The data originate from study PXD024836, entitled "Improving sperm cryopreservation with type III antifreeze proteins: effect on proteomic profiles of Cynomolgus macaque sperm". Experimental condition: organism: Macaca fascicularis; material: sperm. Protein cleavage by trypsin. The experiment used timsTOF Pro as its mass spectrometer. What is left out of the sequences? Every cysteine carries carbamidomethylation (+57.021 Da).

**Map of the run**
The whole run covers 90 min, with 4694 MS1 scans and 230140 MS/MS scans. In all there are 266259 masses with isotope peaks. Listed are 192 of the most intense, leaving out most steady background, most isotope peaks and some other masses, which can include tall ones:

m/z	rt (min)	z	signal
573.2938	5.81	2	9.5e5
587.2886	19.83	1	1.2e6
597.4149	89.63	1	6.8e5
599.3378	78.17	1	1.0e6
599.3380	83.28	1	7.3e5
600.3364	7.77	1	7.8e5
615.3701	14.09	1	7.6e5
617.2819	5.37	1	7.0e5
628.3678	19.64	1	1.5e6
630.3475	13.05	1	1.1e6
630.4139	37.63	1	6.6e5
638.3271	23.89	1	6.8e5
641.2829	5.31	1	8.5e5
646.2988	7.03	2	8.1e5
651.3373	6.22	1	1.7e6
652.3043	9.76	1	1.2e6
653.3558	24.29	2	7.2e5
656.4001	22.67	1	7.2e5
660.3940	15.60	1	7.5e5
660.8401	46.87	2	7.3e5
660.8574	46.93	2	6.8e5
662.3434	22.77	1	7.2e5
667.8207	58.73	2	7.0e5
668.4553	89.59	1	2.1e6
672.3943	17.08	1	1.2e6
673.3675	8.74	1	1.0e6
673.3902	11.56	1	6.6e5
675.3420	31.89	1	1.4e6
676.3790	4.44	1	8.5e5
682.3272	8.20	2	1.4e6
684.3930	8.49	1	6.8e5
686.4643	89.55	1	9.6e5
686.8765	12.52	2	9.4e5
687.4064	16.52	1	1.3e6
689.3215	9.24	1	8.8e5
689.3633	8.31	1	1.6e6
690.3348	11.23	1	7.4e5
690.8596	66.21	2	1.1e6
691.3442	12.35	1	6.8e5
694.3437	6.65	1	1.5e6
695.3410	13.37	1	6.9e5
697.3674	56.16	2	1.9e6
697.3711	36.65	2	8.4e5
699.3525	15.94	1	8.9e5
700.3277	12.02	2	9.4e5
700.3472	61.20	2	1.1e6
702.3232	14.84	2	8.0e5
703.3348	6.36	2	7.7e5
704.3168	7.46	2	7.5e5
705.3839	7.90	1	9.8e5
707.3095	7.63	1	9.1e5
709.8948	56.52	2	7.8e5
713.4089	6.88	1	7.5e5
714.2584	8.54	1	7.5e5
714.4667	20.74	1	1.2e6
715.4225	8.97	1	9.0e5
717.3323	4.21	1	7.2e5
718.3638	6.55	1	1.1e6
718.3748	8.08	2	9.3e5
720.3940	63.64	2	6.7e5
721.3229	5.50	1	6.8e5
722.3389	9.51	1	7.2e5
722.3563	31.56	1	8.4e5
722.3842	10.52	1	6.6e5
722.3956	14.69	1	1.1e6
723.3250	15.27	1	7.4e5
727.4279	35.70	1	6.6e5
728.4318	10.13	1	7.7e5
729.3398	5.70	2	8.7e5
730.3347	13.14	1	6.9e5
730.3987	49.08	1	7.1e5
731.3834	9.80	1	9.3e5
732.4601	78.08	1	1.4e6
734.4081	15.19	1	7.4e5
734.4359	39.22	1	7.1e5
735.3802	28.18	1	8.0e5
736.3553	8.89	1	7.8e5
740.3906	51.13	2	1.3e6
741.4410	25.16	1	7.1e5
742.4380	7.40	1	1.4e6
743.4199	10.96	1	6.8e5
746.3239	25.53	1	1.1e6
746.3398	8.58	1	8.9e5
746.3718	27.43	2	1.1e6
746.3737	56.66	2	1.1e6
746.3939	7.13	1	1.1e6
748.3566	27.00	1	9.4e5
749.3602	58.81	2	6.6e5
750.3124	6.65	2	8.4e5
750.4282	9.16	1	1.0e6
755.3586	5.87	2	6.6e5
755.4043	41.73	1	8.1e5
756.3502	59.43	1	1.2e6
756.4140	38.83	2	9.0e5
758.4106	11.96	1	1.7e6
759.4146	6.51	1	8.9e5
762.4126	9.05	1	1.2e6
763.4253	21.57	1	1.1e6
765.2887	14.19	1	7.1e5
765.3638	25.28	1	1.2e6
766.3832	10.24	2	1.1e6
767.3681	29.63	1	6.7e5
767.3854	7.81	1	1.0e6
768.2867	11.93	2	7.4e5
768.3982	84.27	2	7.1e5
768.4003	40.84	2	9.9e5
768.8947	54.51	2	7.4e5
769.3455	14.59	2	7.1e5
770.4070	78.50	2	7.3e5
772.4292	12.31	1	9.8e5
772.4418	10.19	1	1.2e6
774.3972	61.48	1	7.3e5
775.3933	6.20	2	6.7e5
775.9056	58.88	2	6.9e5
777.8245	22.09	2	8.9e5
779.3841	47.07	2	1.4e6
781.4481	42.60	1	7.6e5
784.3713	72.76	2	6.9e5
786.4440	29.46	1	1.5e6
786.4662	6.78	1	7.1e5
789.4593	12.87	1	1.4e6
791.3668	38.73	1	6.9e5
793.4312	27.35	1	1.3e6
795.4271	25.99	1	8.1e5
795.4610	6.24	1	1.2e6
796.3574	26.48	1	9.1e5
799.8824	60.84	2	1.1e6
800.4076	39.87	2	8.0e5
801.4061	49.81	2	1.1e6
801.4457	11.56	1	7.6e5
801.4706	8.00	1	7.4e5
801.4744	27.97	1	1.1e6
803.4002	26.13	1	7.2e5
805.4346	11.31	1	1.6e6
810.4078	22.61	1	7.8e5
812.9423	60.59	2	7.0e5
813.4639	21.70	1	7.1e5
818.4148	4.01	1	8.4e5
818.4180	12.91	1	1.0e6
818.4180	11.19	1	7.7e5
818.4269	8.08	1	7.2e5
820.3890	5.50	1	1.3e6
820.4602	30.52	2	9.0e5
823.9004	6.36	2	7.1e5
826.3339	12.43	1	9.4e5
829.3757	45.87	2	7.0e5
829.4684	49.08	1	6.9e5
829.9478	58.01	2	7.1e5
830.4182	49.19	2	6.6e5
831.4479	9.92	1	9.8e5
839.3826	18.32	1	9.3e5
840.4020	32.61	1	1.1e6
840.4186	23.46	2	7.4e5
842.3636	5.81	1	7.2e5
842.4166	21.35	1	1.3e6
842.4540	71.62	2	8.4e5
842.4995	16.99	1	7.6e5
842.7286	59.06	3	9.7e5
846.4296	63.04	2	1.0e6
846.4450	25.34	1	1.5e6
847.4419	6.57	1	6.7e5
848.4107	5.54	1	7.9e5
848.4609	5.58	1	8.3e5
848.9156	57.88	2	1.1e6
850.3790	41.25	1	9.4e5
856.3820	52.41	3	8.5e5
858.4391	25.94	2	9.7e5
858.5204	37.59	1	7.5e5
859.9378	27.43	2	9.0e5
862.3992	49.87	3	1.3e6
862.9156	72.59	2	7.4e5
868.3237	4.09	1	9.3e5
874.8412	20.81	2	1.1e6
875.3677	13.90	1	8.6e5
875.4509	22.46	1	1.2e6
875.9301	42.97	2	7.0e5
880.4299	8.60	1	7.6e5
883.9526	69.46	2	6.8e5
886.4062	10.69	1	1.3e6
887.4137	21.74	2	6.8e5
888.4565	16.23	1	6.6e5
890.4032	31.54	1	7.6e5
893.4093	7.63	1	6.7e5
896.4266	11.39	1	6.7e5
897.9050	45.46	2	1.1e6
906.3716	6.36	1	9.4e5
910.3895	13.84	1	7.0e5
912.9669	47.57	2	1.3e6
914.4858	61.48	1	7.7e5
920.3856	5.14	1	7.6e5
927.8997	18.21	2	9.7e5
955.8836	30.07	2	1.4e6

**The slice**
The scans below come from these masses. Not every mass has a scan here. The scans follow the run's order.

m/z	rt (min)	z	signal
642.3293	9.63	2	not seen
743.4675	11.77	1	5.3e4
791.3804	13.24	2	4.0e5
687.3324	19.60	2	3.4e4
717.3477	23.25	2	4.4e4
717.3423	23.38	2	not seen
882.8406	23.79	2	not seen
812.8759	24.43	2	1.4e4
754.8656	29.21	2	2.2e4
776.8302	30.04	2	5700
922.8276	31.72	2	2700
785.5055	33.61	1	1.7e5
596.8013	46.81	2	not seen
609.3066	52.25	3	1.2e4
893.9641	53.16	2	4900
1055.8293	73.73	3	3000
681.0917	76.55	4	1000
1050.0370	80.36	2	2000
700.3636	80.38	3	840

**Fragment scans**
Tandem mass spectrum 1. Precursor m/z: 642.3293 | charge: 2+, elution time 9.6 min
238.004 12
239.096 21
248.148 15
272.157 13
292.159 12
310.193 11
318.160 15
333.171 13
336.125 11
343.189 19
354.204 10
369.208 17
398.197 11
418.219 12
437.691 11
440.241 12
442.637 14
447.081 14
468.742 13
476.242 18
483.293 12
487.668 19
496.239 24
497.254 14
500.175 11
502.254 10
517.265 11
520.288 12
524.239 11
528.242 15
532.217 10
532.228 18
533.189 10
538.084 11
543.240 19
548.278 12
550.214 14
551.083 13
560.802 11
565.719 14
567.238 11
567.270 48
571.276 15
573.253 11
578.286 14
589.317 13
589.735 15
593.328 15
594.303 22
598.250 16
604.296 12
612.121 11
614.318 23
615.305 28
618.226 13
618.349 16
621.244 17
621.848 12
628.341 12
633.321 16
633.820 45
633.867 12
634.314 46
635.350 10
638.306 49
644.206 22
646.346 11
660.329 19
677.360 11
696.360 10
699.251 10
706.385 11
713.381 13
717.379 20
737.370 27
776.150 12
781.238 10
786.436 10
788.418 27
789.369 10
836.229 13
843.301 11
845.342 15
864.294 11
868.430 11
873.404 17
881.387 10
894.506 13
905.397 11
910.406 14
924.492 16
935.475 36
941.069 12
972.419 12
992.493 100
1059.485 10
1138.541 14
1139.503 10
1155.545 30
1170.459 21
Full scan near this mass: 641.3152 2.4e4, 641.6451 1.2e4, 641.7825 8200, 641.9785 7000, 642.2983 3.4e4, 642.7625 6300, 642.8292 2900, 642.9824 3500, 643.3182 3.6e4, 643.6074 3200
Ranked matches:
#1 KYGPTVAAYADK - secure, 99%
Matched peaks: y10+ at 992.49, y6+ at 638.31, y5+ at 567.27, p-NH3++ at 633.82, y9+ at 935.48, y11+ at 1155.55, y7+ at 737.37, b8+ at 788.42, y4+ at 496.24, b7+ at 717.38, b9++ at 476.24, internal-PTVA at 369.21, a6+ at 618.35, p-H2O++ at 633.32, y11-NH3+ at 1138.54, y11++ at 578.29, internal-TVA at 272.16, y3+ at 333.17, b2+ at 292.16, b6-H2O+ at 628.34, b6+ at 646.35

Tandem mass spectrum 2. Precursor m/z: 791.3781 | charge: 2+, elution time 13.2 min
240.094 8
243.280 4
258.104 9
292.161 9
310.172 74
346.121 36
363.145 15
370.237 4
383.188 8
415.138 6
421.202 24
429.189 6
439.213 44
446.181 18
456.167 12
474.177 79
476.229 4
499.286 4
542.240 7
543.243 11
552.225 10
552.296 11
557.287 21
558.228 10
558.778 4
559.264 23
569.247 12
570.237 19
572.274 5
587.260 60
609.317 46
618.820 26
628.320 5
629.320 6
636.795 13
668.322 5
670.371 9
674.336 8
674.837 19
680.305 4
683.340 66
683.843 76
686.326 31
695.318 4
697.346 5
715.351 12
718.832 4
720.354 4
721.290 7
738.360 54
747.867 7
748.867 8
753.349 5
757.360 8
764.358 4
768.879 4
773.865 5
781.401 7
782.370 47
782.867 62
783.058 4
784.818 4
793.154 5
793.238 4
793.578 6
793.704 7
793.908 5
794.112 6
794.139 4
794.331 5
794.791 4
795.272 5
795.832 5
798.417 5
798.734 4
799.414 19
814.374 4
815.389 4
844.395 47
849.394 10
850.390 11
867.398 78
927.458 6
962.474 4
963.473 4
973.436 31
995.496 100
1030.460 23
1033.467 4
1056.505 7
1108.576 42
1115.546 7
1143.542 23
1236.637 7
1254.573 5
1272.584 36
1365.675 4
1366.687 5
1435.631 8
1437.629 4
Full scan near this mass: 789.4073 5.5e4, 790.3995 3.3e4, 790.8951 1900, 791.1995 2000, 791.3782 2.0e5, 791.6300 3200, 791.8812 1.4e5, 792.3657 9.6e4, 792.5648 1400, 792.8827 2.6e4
Ranked matches:
#1 SEEQLKEEGIEYK - secure, 99%
Matched peaks: y8+ at 995.50, b4+ at 474.18, y7+ at 867.40, y11++ isotope at 683.84, y2+ at 310.17, y11++ at 683.34, p-NH3++ at 782.87, b5+ at 587.26, y6+ at 738.36, b7+ at 844.40, p-H2O++ at 782.37, y5+ at 609.32, y3+ at 439.21, y9+ at 1108.58, b3+ at 346.12, b11+ at 1272.58, b8+ at 973.44, y10++ at 618.82, y3-H2O+ at 421.20, b10+ at 1143.54, a5+ at 559.26, b9+ at 1030.46, b5-NH3+ at 570.24, a4+ at 446.18, b11++ at 636.80, b4-H2O+ at 456.17, b5-H2O+ at 569.25, b6+ at 715.35, y7-H2O+ isotope at 850.39, y4+ at 552.30, y7-H2O+ at 849.39, y2-H2O+ at 292.16, internal-EQ at 258.10, b12+ at 1435.63, internal-EQ-H2O at 240.09, y11-H2O++ at 674.34, y12++ at 747.87, a10+ at 1115.55, y10+ at 1236.64, b6-H2O+ at 697.35, y11+ isotope at 1366.69, b10++ at 572.27, b11-H2O+ at 1254.57, y6-H2O+ at 720.35, y11+ at 1365.68, internal-QLK at 370.24

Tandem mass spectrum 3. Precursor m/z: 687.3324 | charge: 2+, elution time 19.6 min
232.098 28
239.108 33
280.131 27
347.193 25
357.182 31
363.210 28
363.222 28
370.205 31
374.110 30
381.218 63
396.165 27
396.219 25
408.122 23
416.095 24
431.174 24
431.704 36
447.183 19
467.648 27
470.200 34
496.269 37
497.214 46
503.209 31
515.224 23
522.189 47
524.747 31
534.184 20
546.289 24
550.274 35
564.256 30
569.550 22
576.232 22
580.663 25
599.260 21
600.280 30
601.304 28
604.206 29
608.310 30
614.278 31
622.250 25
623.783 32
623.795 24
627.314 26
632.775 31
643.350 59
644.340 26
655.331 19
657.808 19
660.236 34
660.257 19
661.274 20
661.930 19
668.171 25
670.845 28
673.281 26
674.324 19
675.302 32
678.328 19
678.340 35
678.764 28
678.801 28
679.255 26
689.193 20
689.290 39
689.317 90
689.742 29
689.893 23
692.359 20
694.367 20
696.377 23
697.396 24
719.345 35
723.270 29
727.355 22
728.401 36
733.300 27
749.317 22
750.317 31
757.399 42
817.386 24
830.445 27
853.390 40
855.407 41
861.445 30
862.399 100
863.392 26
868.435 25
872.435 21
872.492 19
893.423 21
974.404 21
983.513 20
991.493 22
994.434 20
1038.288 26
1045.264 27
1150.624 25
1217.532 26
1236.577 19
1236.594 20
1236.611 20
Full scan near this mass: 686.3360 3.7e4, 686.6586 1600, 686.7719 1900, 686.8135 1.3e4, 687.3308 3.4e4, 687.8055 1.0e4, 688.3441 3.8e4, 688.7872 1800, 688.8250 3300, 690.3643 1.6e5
Ranked matches:
#1 HEFTYALMPHK - secure, 99%
Matched peaks: b7+ at 862.40, y3+ at 381.22, b4-H2O+ at 497.21, b7++ at 431.70, a2+ at 239.11, b10++ at 614.28, y5-NH3+ at 608.31, y3-H2O+ at 363.21, b3-H2O+ at 396.17, b4+ at 515.22, y6+ at 696.38, b6+ at 749.32, y10+ at 1236.59, p-H2O++ at 678.33

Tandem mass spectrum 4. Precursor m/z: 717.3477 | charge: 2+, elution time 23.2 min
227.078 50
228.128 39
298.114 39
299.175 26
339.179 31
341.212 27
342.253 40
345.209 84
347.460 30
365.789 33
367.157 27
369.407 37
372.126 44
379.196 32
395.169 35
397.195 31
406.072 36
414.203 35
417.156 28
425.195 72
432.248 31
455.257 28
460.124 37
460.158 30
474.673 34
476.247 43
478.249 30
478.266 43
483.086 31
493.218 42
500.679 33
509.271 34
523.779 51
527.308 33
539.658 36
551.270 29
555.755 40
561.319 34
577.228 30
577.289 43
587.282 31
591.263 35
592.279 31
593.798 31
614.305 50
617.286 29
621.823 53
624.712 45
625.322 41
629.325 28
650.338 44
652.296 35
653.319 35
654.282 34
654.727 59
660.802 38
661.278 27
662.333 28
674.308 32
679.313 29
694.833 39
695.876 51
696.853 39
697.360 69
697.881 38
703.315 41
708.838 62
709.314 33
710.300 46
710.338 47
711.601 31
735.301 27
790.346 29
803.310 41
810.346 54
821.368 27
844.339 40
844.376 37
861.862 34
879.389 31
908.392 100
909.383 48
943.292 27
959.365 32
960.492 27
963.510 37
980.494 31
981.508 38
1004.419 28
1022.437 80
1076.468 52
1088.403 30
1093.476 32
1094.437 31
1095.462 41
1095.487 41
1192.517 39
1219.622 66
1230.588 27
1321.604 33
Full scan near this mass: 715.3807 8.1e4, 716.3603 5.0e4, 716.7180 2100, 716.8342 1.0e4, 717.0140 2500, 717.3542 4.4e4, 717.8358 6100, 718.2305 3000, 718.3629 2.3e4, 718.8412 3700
Ranked matches:
#1 LNLANSETDMPTK - secure, 99%
Matched peaks: y8+ at 908.39, y3+ at 345.21, y9+ at 1022.44, p-NH3++ at 708.84, y4+ at 476.25, b2+ at 228.13, y12++ at 660.80, y5+ at 591.26, y12-NH3++ at 652.30, b5-NH3+ at 509.27, y10+ at 1093.48, y6-H2O+ at 674.31, y9-H2O+ at 1004.42, b3+ at 341.21, y7+ at 821.37

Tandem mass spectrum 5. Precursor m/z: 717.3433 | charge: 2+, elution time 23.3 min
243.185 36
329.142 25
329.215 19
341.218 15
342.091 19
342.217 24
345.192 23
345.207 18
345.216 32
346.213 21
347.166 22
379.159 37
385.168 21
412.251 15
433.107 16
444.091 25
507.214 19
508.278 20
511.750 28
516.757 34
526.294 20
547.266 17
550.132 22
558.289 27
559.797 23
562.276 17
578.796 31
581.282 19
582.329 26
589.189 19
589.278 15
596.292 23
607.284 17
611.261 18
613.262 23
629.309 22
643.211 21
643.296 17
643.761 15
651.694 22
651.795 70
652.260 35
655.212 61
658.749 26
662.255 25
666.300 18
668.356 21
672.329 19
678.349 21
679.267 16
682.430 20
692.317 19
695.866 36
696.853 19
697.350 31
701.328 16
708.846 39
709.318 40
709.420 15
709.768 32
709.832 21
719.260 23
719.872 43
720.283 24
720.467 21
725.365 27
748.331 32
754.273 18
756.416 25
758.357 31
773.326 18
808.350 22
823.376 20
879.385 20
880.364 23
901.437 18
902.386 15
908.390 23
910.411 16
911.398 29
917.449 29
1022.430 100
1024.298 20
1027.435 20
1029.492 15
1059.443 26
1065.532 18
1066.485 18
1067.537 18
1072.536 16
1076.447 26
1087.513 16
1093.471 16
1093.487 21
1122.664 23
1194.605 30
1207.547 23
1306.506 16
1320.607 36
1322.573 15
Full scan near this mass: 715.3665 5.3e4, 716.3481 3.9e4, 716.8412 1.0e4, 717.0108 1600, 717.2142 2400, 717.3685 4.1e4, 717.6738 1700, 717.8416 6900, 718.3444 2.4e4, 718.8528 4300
Same precursor as scan 4 and at about the same time. The peaks in common include that scan's b3+, y3+, y8+, y9+ and y10+.
Ranked matches:
#1 LNLANSETDMPTK - secure, 99%
Matched peaks: y9+ at 1022.43, y12-H2O++ at 651.80, p-NH3++ at 708.85, y12+ at 1320.61, y3+ at 345.22, y10-NH3+ at 1076.45, y8+ at 908.39, b6-NH3+ at 596.29, y10+ at 1093.49, b5+ at 526.29, b5-H2O+ at 508.28, y6+ at 692.32, b3+ at 341.22, b4+ at 412.25

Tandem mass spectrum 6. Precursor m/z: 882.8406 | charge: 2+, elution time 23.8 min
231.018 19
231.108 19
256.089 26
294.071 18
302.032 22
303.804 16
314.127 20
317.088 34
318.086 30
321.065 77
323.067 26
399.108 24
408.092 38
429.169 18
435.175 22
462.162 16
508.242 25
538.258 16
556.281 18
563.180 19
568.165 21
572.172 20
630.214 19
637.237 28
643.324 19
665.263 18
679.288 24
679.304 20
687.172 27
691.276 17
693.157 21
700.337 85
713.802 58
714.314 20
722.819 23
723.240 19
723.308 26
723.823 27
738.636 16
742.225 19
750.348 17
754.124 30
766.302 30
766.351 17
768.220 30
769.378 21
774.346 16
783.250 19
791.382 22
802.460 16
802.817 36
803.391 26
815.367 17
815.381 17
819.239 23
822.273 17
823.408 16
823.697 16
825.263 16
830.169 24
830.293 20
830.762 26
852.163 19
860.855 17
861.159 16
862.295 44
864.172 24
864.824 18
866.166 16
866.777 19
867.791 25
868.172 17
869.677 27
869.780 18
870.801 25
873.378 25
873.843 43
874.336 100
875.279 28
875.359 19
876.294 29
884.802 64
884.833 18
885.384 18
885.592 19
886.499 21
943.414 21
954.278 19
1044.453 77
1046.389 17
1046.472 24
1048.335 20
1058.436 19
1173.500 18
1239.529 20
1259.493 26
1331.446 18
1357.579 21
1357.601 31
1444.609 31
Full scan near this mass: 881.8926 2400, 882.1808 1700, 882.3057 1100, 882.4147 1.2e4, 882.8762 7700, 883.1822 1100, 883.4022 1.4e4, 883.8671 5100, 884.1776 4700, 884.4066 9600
Ranked matches:
#1 CCSPSETQDGSFSFR - secure, 99%
Matched peaks: p-NH3++ at 874.34, y6+ at 700.34, b2+ at 321.07, y13-H2O++ at 713.80, p-H2O++ at 873.84, y12+ at 1357.60, y13+ at 1444.61, y13++ at 722.82, y8+ at 943.41, y12++ at 679.30, y13-NH3++ at 714.31, b9-NH3+ at 1048.34, y5+ at 643.32, y4+ at 556.28, y10+ at 1173.50, y7+ at 815.37, b7+ at 822.27

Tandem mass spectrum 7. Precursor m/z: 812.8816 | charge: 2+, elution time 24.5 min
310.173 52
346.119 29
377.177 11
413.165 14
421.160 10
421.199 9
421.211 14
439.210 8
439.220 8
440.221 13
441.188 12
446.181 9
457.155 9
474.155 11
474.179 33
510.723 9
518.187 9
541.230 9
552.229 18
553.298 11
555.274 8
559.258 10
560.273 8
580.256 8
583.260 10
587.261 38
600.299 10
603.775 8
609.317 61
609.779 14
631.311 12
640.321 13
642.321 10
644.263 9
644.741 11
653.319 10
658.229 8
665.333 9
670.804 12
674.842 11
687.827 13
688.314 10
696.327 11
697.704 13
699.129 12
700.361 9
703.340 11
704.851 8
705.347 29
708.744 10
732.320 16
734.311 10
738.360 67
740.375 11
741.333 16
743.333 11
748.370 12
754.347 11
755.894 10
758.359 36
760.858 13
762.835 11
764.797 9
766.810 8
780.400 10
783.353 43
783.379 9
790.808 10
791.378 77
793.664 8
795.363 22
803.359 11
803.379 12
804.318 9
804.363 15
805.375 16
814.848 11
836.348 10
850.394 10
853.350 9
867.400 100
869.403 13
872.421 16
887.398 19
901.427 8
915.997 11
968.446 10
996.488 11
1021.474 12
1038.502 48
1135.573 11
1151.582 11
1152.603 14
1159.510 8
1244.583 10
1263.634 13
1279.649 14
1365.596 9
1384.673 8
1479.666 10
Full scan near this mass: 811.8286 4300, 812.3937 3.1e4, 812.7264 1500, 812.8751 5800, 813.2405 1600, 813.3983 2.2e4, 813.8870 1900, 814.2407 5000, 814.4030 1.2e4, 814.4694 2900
Against scan 2, this peptide measures about 43.01 Da heavier. Recurring here: scan 2's b3+, b4+, b5+, y2+, y3+, y5+, y6+ and y7+. Shifted by that mass: that scan's b6+ to 758.36, b7+ to 887.40, y8+ to 1038.50, y9+ to 1151.58, y10+ to 1279.65.
Ranked matches:
#1 SEEQLK(+43.01)EEGIEYK - probable, 90%
Matched peaks: y7+ at 867.40, y6+ at 738.36, y5+ at 609.32, y2+ at 310.17, y8+ at 1038.50, b5+ at 587.26, b6+ at 758.36, b4+ at 474.18, b3+ at 346.12, b7+ at 887.40, b6-NH3+ at 741.33, p-NH3++ at 804.36, y10+ at 1279.65, y3-H2O+ at 421.21, y12-NH3++ at 760.86, y10++ at 640.32, b7-H2O+ at 869.40, y10-H2O++ at 631.31, y8-NH3+ at 1021.47, y11-NH3++ at 696.33, y9+ at 1151.58, a4+ at 446.18, b4-NH3+ at 457.16, y11++ at 704.85, y3+ at 439.22

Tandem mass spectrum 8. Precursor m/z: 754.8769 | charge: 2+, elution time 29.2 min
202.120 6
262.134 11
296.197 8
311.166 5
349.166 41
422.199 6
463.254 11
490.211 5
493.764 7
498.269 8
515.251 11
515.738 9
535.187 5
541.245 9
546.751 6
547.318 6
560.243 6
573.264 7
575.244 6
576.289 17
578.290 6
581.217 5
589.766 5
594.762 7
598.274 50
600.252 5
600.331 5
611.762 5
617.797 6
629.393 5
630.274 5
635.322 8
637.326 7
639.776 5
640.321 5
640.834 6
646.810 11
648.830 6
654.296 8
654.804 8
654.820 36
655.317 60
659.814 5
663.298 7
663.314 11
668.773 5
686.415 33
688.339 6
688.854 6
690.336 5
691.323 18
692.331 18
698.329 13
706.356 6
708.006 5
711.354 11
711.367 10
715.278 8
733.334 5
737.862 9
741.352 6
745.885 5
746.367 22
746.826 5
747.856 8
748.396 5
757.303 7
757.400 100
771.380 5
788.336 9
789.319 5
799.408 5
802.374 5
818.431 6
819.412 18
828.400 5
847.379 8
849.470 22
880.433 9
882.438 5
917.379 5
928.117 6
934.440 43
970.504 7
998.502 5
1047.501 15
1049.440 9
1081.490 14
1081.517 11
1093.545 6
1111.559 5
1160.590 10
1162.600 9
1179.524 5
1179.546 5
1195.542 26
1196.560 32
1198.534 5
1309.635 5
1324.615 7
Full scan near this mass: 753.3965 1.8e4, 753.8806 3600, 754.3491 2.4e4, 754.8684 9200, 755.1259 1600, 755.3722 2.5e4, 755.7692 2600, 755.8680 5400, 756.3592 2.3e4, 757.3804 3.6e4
Ranked matches:
#1 SLINFDKDNISDK - secure, 99%
Matched peaks: y10++ at 598.27, y8+ at 934.44, y3+ at 349.17, y11++ at 654.82, y10+ at 1195.54, p-NH3++ at 746.37, y7+ at 819.41, y6+ at 691.32, y5+ at 576.29, b9+ at 1047.50, y2+ at 262.13, b9-H2O++ at 515.25, y9+ at 1081.52, b10+ at 1160.59, y12++ at 711.37, b9-NH3++ at 515.74, b3-H2O+ at 296.20, b7+ at 818.43, p-H2O++ at 745.89, b6+ at 690.34, y7-NH3+ at 802.37, y10-NH3++ at 589.77

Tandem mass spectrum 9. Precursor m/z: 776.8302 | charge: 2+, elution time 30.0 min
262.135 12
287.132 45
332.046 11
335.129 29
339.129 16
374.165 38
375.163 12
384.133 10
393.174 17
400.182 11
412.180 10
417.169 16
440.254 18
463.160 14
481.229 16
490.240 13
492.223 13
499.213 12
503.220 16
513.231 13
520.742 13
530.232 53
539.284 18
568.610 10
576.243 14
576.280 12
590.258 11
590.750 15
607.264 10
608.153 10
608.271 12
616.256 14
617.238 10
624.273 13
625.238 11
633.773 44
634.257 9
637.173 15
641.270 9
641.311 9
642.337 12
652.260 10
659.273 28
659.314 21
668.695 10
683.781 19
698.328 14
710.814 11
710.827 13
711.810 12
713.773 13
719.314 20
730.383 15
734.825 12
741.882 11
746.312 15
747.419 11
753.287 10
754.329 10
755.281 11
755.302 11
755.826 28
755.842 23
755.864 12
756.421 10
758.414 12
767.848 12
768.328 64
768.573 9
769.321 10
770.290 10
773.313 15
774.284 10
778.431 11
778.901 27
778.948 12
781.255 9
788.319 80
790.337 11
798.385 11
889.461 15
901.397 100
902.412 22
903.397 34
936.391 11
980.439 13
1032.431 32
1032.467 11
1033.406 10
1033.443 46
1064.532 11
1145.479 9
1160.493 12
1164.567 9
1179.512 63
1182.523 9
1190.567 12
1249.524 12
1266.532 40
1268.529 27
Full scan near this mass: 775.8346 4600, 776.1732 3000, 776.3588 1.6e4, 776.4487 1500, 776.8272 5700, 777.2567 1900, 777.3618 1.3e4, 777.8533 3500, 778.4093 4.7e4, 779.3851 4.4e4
Ranked matches:
#1 DK(+43.01)SFMLEEHMDK - probable, 90%
Matched peaks: y7+ at 901.40, y6+ at 788.32, p-NH3++ at 768.33, y9+ at 1179.51, y4+ at 530.23, b2+ at 287.13, y10++ at 633.77, y10+ at 1266.53, b3+ at 374.17, y8+ at 1032.43, y5+ at 659.27, y11++ at 719.31, y3+ at 393.17, b4-H2O+ at 503.22, a5+ at 624.27, y2+ at 262.14, y3-H2O+ at 375.16, b9+ at 1160.49, y10-NH3+ at 1249.52, y11-NH3++ at 710.81, y9++ at 590.26, y6-H2O+ at 770.29, b5+ at 652.26, b5-H2O+ at 634.26, y5-H2O+ at 641.27

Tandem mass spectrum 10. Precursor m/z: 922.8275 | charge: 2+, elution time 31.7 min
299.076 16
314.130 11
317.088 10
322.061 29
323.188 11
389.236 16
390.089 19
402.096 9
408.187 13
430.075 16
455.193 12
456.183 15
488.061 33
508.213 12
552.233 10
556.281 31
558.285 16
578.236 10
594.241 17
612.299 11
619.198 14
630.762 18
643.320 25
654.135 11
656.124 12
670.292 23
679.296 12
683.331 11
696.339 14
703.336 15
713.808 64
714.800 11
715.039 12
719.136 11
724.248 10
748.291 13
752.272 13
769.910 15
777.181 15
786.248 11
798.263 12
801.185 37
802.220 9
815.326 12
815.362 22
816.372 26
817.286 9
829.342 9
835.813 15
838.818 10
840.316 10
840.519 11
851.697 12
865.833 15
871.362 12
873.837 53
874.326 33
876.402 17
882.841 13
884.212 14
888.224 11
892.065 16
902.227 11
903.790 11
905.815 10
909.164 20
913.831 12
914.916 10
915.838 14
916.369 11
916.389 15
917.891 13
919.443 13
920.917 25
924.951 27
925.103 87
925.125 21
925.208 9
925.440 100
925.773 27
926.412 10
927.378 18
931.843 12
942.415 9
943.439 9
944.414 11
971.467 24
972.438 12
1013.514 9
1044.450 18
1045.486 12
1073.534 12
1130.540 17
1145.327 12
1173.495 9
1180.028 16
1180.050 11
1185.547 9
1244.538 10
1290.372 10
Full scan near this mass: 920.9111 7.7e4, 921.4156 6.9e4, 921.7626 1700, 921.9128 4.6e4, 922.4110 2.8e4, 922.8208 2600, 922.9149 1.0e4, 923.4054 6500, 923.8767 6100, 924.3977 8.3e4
Against scan 6, the neutral mass is about 79.97 Da heavier. Recurring here: that scan's y4+, y5+, y7+, y10+ and y12++. Shifted by that mass: scan 6's b7+ to 902.23.
Ranked matches:
#1 CCS(+79.97)PSETQDGSFSFR - probable, 95%
Matched peaks: y13-H3PO4++ at 713.81, p-H3PO4++ at 873.84, b6+ at 801.19, b3+ at 488.06, y4+ at 556.28, y5+ at 643.32, y12-H2O++ at 670.29, y7+ at 815.36, b3-H3PO4+ at 390.09, y9+ at 1044.45, y11++ at 630.76, b7-H2O+ at 884.21, y7++ at 408.19, p-H2O++ at 913.83, y12++ at 679.30, b9+ at 1145.33, b5-H2O+ at 654.14, internal-PSE at 314.13, b7+ at 902.23, y8-NH3+ at 926.41, y10+ at 1173.50, y8+ at 943.44

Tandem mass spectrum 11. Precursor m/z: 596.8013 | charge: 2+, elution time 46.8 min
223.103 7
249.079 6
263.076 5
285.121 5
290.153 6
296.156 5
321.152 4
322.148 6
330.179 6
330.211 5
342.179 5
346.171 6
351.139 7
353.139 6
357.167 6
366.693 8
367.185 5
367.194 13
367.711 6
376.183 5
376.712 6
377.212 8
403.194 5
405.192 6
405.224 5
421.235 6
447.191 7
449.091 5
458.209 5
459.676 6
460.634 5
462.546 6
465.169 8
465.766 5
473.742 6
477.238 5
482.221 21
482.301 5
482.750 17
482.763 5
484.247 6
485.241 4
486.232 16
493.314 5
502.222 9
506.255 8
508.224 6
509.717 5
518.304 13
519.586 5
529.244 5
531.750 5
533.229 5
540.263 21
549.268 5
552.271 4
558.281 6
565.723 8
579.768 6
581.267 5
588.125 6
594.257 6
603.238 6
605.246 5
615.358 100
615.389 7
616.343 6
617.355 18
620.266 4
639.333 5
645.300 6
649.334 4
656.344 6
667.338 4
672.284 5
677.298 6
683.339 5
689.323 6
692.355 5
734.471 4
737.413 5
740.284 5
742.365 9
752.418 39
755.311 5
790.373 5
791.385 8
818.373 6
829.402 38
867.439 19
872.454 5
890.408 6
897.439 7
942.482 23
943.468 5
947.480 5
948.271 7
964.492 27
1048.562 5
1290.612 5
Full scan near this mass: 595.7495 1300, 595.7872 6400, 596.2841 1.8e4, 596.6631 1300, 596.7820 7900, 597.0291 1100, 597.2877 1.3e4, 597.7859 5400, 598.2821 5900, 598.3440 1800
Ranked matches:
#1 LDPDHPLMVR - secure, 99%
Matched peaks: y5+ at 615.36, y6+ at 752.42, y8+ at 964.49, y9++ at 540.26, y7+ at 867.44, y8++ at 482.75, y4+ at 518.30, internal-DPDH at 465.17, internal-PDHP at 447.19, y6++ at 376.71, y8-H2O++ at 473.74, internal-PLM at 342.18, y9-NH3++ at 531.75, y3+ at 405.22

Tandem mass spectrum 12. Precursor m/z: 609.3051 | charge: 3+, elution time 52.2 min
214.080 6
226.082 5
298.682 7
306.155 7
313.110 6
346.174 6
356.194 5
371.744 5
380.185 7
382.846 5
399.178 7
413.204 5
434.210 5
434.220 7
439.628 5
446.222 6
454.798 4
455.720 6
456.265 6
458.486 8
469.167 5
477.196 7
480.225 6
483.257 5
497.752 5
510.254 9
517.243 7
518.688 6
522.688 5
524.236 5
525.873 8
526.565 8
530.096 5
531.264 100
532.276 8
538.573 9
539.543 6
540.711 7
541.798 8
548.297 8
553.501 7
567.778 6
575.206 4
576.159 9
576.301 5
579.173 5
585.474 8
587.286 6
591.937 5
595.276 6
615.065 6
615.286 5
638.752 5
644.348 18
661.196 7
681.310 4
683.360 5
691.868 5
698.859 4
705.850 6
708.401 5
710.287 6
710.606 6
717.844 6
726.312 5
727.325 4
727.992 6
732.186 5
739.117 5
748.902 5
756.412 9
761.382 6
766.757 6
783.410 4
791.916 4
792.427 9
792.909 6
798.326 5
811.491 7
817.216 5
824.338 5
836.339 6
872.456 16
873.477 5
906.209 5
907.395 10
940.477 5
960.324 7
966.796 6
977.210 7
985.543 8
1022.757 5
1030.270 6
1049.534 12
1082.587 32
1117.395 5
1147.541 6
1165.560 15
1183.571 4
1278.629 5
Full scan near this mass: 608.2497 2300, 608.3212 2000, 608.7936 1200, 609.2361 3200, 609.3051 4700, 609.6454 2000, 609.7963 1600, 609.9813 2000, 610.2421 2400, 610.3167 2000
Ranked matches:
#1 ENSLYHPILDIPQMR - secure, 99%
Matched peaks: y4+ at 531.26, y9+ at 1082.59, y5+ at 644.35, y7+ at 872.46, b9-H2O+ at 1049.53, y9++ at 541.80, y8+ at 985.54, y6++ at 380.19, y3+ at 434.22, y2+ at 306.16, b3-H2O+ at 313.11, b2-H2O+ at 226.08, y11++ at 691.87, b7-NH3+ at 824.34, b11-NH3+ at 1278.63, b6-H2O+ at 726.31, y13++ at 791.92, y13-NH3++ at 783.41

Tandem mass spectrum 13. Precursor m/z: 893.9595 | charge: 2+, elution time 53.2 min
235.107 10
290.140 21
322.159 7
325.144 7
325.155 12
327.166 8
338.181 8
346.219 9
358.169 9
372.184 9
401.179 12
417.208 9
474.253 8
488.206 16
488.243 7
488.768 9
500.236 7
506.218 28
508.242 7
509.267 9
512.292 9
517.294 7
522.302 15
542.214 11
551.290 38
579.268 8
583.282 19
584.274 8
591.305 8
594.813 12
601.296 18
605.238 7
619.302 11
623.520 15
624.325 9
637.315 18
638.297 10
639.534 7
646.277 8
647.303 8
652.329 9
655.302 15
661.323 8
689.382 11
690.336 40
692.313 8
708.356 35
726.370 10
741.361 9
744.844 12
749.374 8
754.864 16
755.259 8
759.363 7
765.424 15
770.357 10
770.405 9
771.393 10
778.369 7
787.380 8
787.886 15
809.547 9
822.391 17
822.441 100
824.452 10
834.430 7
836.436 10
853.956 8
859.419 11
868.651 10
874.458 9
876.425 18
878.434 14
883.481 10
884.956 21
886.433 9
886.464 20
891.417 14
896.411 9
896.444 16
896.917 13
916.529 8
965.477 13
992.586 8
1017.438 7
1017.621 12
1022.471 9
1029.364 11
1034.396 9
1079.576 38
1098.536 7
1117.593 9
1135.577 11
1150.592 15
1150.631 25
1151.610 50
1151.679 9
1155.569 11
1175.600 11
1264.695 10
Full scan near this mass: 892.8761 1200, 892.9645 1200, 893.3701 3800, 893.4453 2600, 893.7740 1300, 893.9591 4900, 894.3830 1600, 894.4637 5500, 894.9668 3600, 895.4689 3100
Ranked matches:
#1 YATTSIASVAGLTAAAYR - probable, 85%
Matched peaks: y8+ at 822.44, b7-H2O+ at 690.34, y5+ at 551.29, y11+ at 1079.58, b7+ at 708.36, b5-H2O+ at 506.22, y12+ at 1150.63, p-H2O++ at 884.96, b6+ at 637.32, b9-H2O+ at 876.43, y7+ at 765.42, b10+ at 965.48, b6-H2O+ at 619.30, b12+ at 1135.58, b2+ at 235.11, y6+ at 652.33, b12-H2O+ at 1117.59, y2+ at 338.18

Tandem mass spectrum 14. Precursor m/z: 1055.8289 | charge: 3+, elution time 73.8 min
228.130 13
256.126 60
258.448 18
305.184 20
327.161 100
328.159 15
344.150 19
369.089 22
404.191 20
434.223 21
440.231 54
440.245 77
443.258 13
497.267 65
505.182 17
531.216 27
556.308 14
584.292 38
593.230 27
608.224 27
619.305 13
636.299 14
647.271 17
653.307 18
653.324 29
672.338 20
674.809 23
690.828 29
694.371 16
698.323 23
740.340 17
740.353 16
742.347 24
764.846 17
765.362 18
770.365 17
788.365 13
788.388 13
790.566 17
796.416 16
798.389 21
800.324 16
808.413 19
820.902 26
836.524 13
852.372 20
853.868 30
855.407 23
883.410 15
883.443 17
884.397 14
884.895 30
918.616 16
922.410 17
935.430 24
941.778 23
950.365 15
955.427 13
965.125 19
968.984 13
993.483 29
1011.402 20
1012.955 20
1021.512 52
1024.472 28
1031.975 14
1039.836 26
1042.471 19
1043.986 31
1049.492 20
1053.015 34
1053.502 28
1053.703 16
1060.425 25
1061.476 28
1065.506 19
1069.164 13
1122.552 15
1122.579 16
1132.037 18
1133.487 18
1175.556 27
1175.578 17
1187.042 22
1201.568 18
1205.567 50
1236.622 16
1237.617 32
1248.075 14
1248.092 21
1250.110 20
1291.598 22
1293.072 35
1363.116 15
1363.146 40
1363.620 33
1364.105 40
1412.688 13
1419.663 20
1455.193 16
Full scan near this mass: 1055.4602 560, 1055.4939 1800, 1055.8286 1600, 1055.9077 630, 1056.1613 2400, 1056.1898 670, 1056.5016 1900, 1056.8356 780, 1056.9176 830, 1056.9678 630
Ranked matches:
#1 (+43.01)-AAAALGSSSGSASPAVAELCQNTPETFLEASK - outside chance, 35%
Matched peaks: y9+ at 1021.51, y27++ at 1363.15, y19++ at 1053.02, b13+ at 1061.48, y22++ at 1175.56, b10-H2O+ at 798.39, y4+ at 434.22, b8+ at 672.34, y28++ at 1419.66, y3+ at 305.18, y21++ at 1132.04, y11+ at 1236.62, y29++ at 1455.19, y6+ at 694.37, y10+ at 1122.58, b4+ at 328.16, y17++ at 968.98

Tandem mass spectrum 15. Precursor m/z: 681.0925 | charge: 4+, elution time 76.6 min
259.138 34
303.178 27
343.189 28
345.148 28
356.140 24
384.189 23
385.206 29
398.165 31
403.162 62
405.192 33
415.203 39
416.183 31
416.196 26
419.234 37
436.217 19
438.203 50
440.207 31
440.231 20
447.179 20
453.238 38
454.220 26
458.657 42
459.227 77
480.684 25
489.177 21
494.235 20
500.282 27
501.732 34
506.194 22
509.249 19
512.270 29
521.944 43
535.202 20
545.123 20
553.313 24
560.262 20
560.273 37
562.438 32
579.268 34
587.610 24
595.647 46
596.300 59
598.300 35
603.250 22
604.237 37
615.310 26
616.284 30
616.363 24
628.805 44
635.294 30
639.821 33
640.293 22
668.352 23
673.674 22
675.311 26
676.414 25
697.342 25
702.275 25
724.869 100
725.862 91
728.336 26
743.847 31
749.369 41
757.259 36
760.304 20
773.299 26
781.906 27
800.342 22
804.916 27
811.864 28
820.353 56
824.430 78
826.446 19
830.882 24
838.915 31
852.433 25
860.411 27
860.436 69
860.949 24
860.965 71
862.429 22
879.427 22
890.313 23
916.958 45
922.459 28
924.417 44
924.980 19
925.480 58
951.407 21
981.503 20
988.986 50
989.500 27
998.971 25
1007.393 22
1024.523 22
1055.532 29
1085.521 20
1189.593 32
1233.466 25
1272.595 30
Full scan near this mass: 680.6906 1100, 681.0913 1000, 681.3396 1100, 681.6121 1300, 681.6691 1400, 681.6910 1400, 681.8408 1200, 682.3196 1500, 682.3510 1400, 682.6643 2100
Ranked matches:
#1 LVMDTWQQASLAVSHMVAAEIHQR - probable, 90%
Matched peaks: y13++ at 724.87, y7+ at 824.43, b4+ at 459.23, y16++ at 860.44, y10++ at 596.30, b5+ at 560.27, y11++ at 639.82, y21++ at 1189.59, y2+ at 303.18, b6-H2O+ at 728.34, y4+ at 553.31, y3+ at 440.23

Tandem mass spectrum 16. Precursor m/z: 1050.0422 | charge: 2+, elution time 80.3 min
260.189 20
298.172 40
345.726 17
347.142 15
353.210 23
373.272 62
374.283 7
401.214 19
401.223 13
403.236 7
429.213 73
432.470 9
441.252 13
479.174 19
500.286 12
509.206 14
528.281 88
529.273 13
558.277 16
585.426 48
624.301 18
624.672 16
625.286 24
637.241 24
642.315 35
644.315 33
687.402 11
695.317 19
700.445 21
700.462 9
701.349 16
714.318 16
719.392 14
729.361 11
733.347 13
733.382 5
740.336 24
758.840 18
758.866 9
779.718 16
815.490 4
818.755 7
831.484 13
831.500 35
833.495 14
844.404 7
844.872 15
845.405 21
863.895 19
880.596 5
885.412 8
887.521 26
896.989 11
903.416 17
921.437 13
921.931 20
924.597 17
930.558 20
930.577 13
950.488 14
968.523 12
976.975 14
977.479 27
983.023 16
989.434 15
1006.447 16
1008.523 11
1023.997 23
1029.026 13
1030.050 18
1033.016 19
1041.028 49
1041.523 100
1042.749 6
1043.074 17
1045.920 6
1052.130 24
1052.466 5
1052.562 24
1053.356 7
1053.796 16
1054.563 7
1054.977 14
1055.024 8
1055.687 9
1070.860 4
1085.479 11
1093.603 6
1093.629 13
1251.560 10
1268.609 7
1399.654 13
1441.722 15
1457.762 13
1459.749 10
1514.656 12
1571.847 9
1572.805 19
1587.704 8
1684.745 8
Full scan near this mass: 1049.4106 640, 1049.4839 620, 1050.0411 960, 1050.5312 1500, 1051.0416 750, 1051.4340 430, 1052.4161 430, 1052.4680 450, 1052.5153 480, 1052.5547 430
Ranked matches:
#1 SPLMVNSNYYVMDLVLIK - secure, 98%
Matched peaks: p-NH3++ at 1041.52, b5+ at 528.28, b4+ at 429.21, p-H2O++ at 1041.03, y5+ at 585.43, b3+ at 298.17, y7+ at 831.50, b9+ at 1006.45, b9-NH3+ at 989.43, internal-YVMD at 509.21, a4+ at 401.22, y8+ at 930.58, b12+ at 1399.65, y9+ at 1093.63, internal-PLMV at 441.25, y12+ at 1457.76, b13+ at 1514.66, a5+ at 500.29, b7+ at 729.36, b11-NH3+ at 1251.56, y6+ at 700.46, b11+ at 1268.61

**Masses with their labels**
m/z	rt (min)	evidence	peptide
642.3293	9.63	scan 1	KYGPTVAAYADK
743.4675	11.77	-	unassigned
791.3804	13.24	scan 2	SEEQLKEEGIEYK
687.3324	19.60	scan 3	HEFTYALMPHK
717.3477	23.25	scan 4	LNLANSETDMPTK
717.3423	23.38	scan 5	LNLANSETDMPTK
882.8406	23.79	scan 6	CCSPSETQDGSFSFR
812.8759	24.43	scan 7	SEEQLK(+43.01)EEGIEYK
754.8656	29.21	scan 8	SLINFDKDNISDK
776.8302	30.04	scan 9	DK(+43.01)SFMLEEHMDK
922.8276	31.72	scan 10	CCS(+79.97)PSETQDGSFSFR
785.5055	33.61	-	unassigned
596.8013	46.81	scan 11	LDPDHPLMVR
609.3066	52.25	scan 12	ENSLYHPILDIPQMR
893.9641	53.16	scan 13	YATTSIASVAGLTAAAYR
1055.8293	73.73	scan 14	(+43.01)-AAAALGSSSGSASPAVAELCQNTPETFLEASK (only a guess)
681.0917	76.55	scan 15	LVMDTWQQASLAVSHMVAAEIHQR
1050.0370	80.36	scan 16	SPLMVNSNYYVMDLVLIK
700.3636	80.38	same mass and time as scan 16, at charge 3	SPLMVNSNYYVMDLVLIK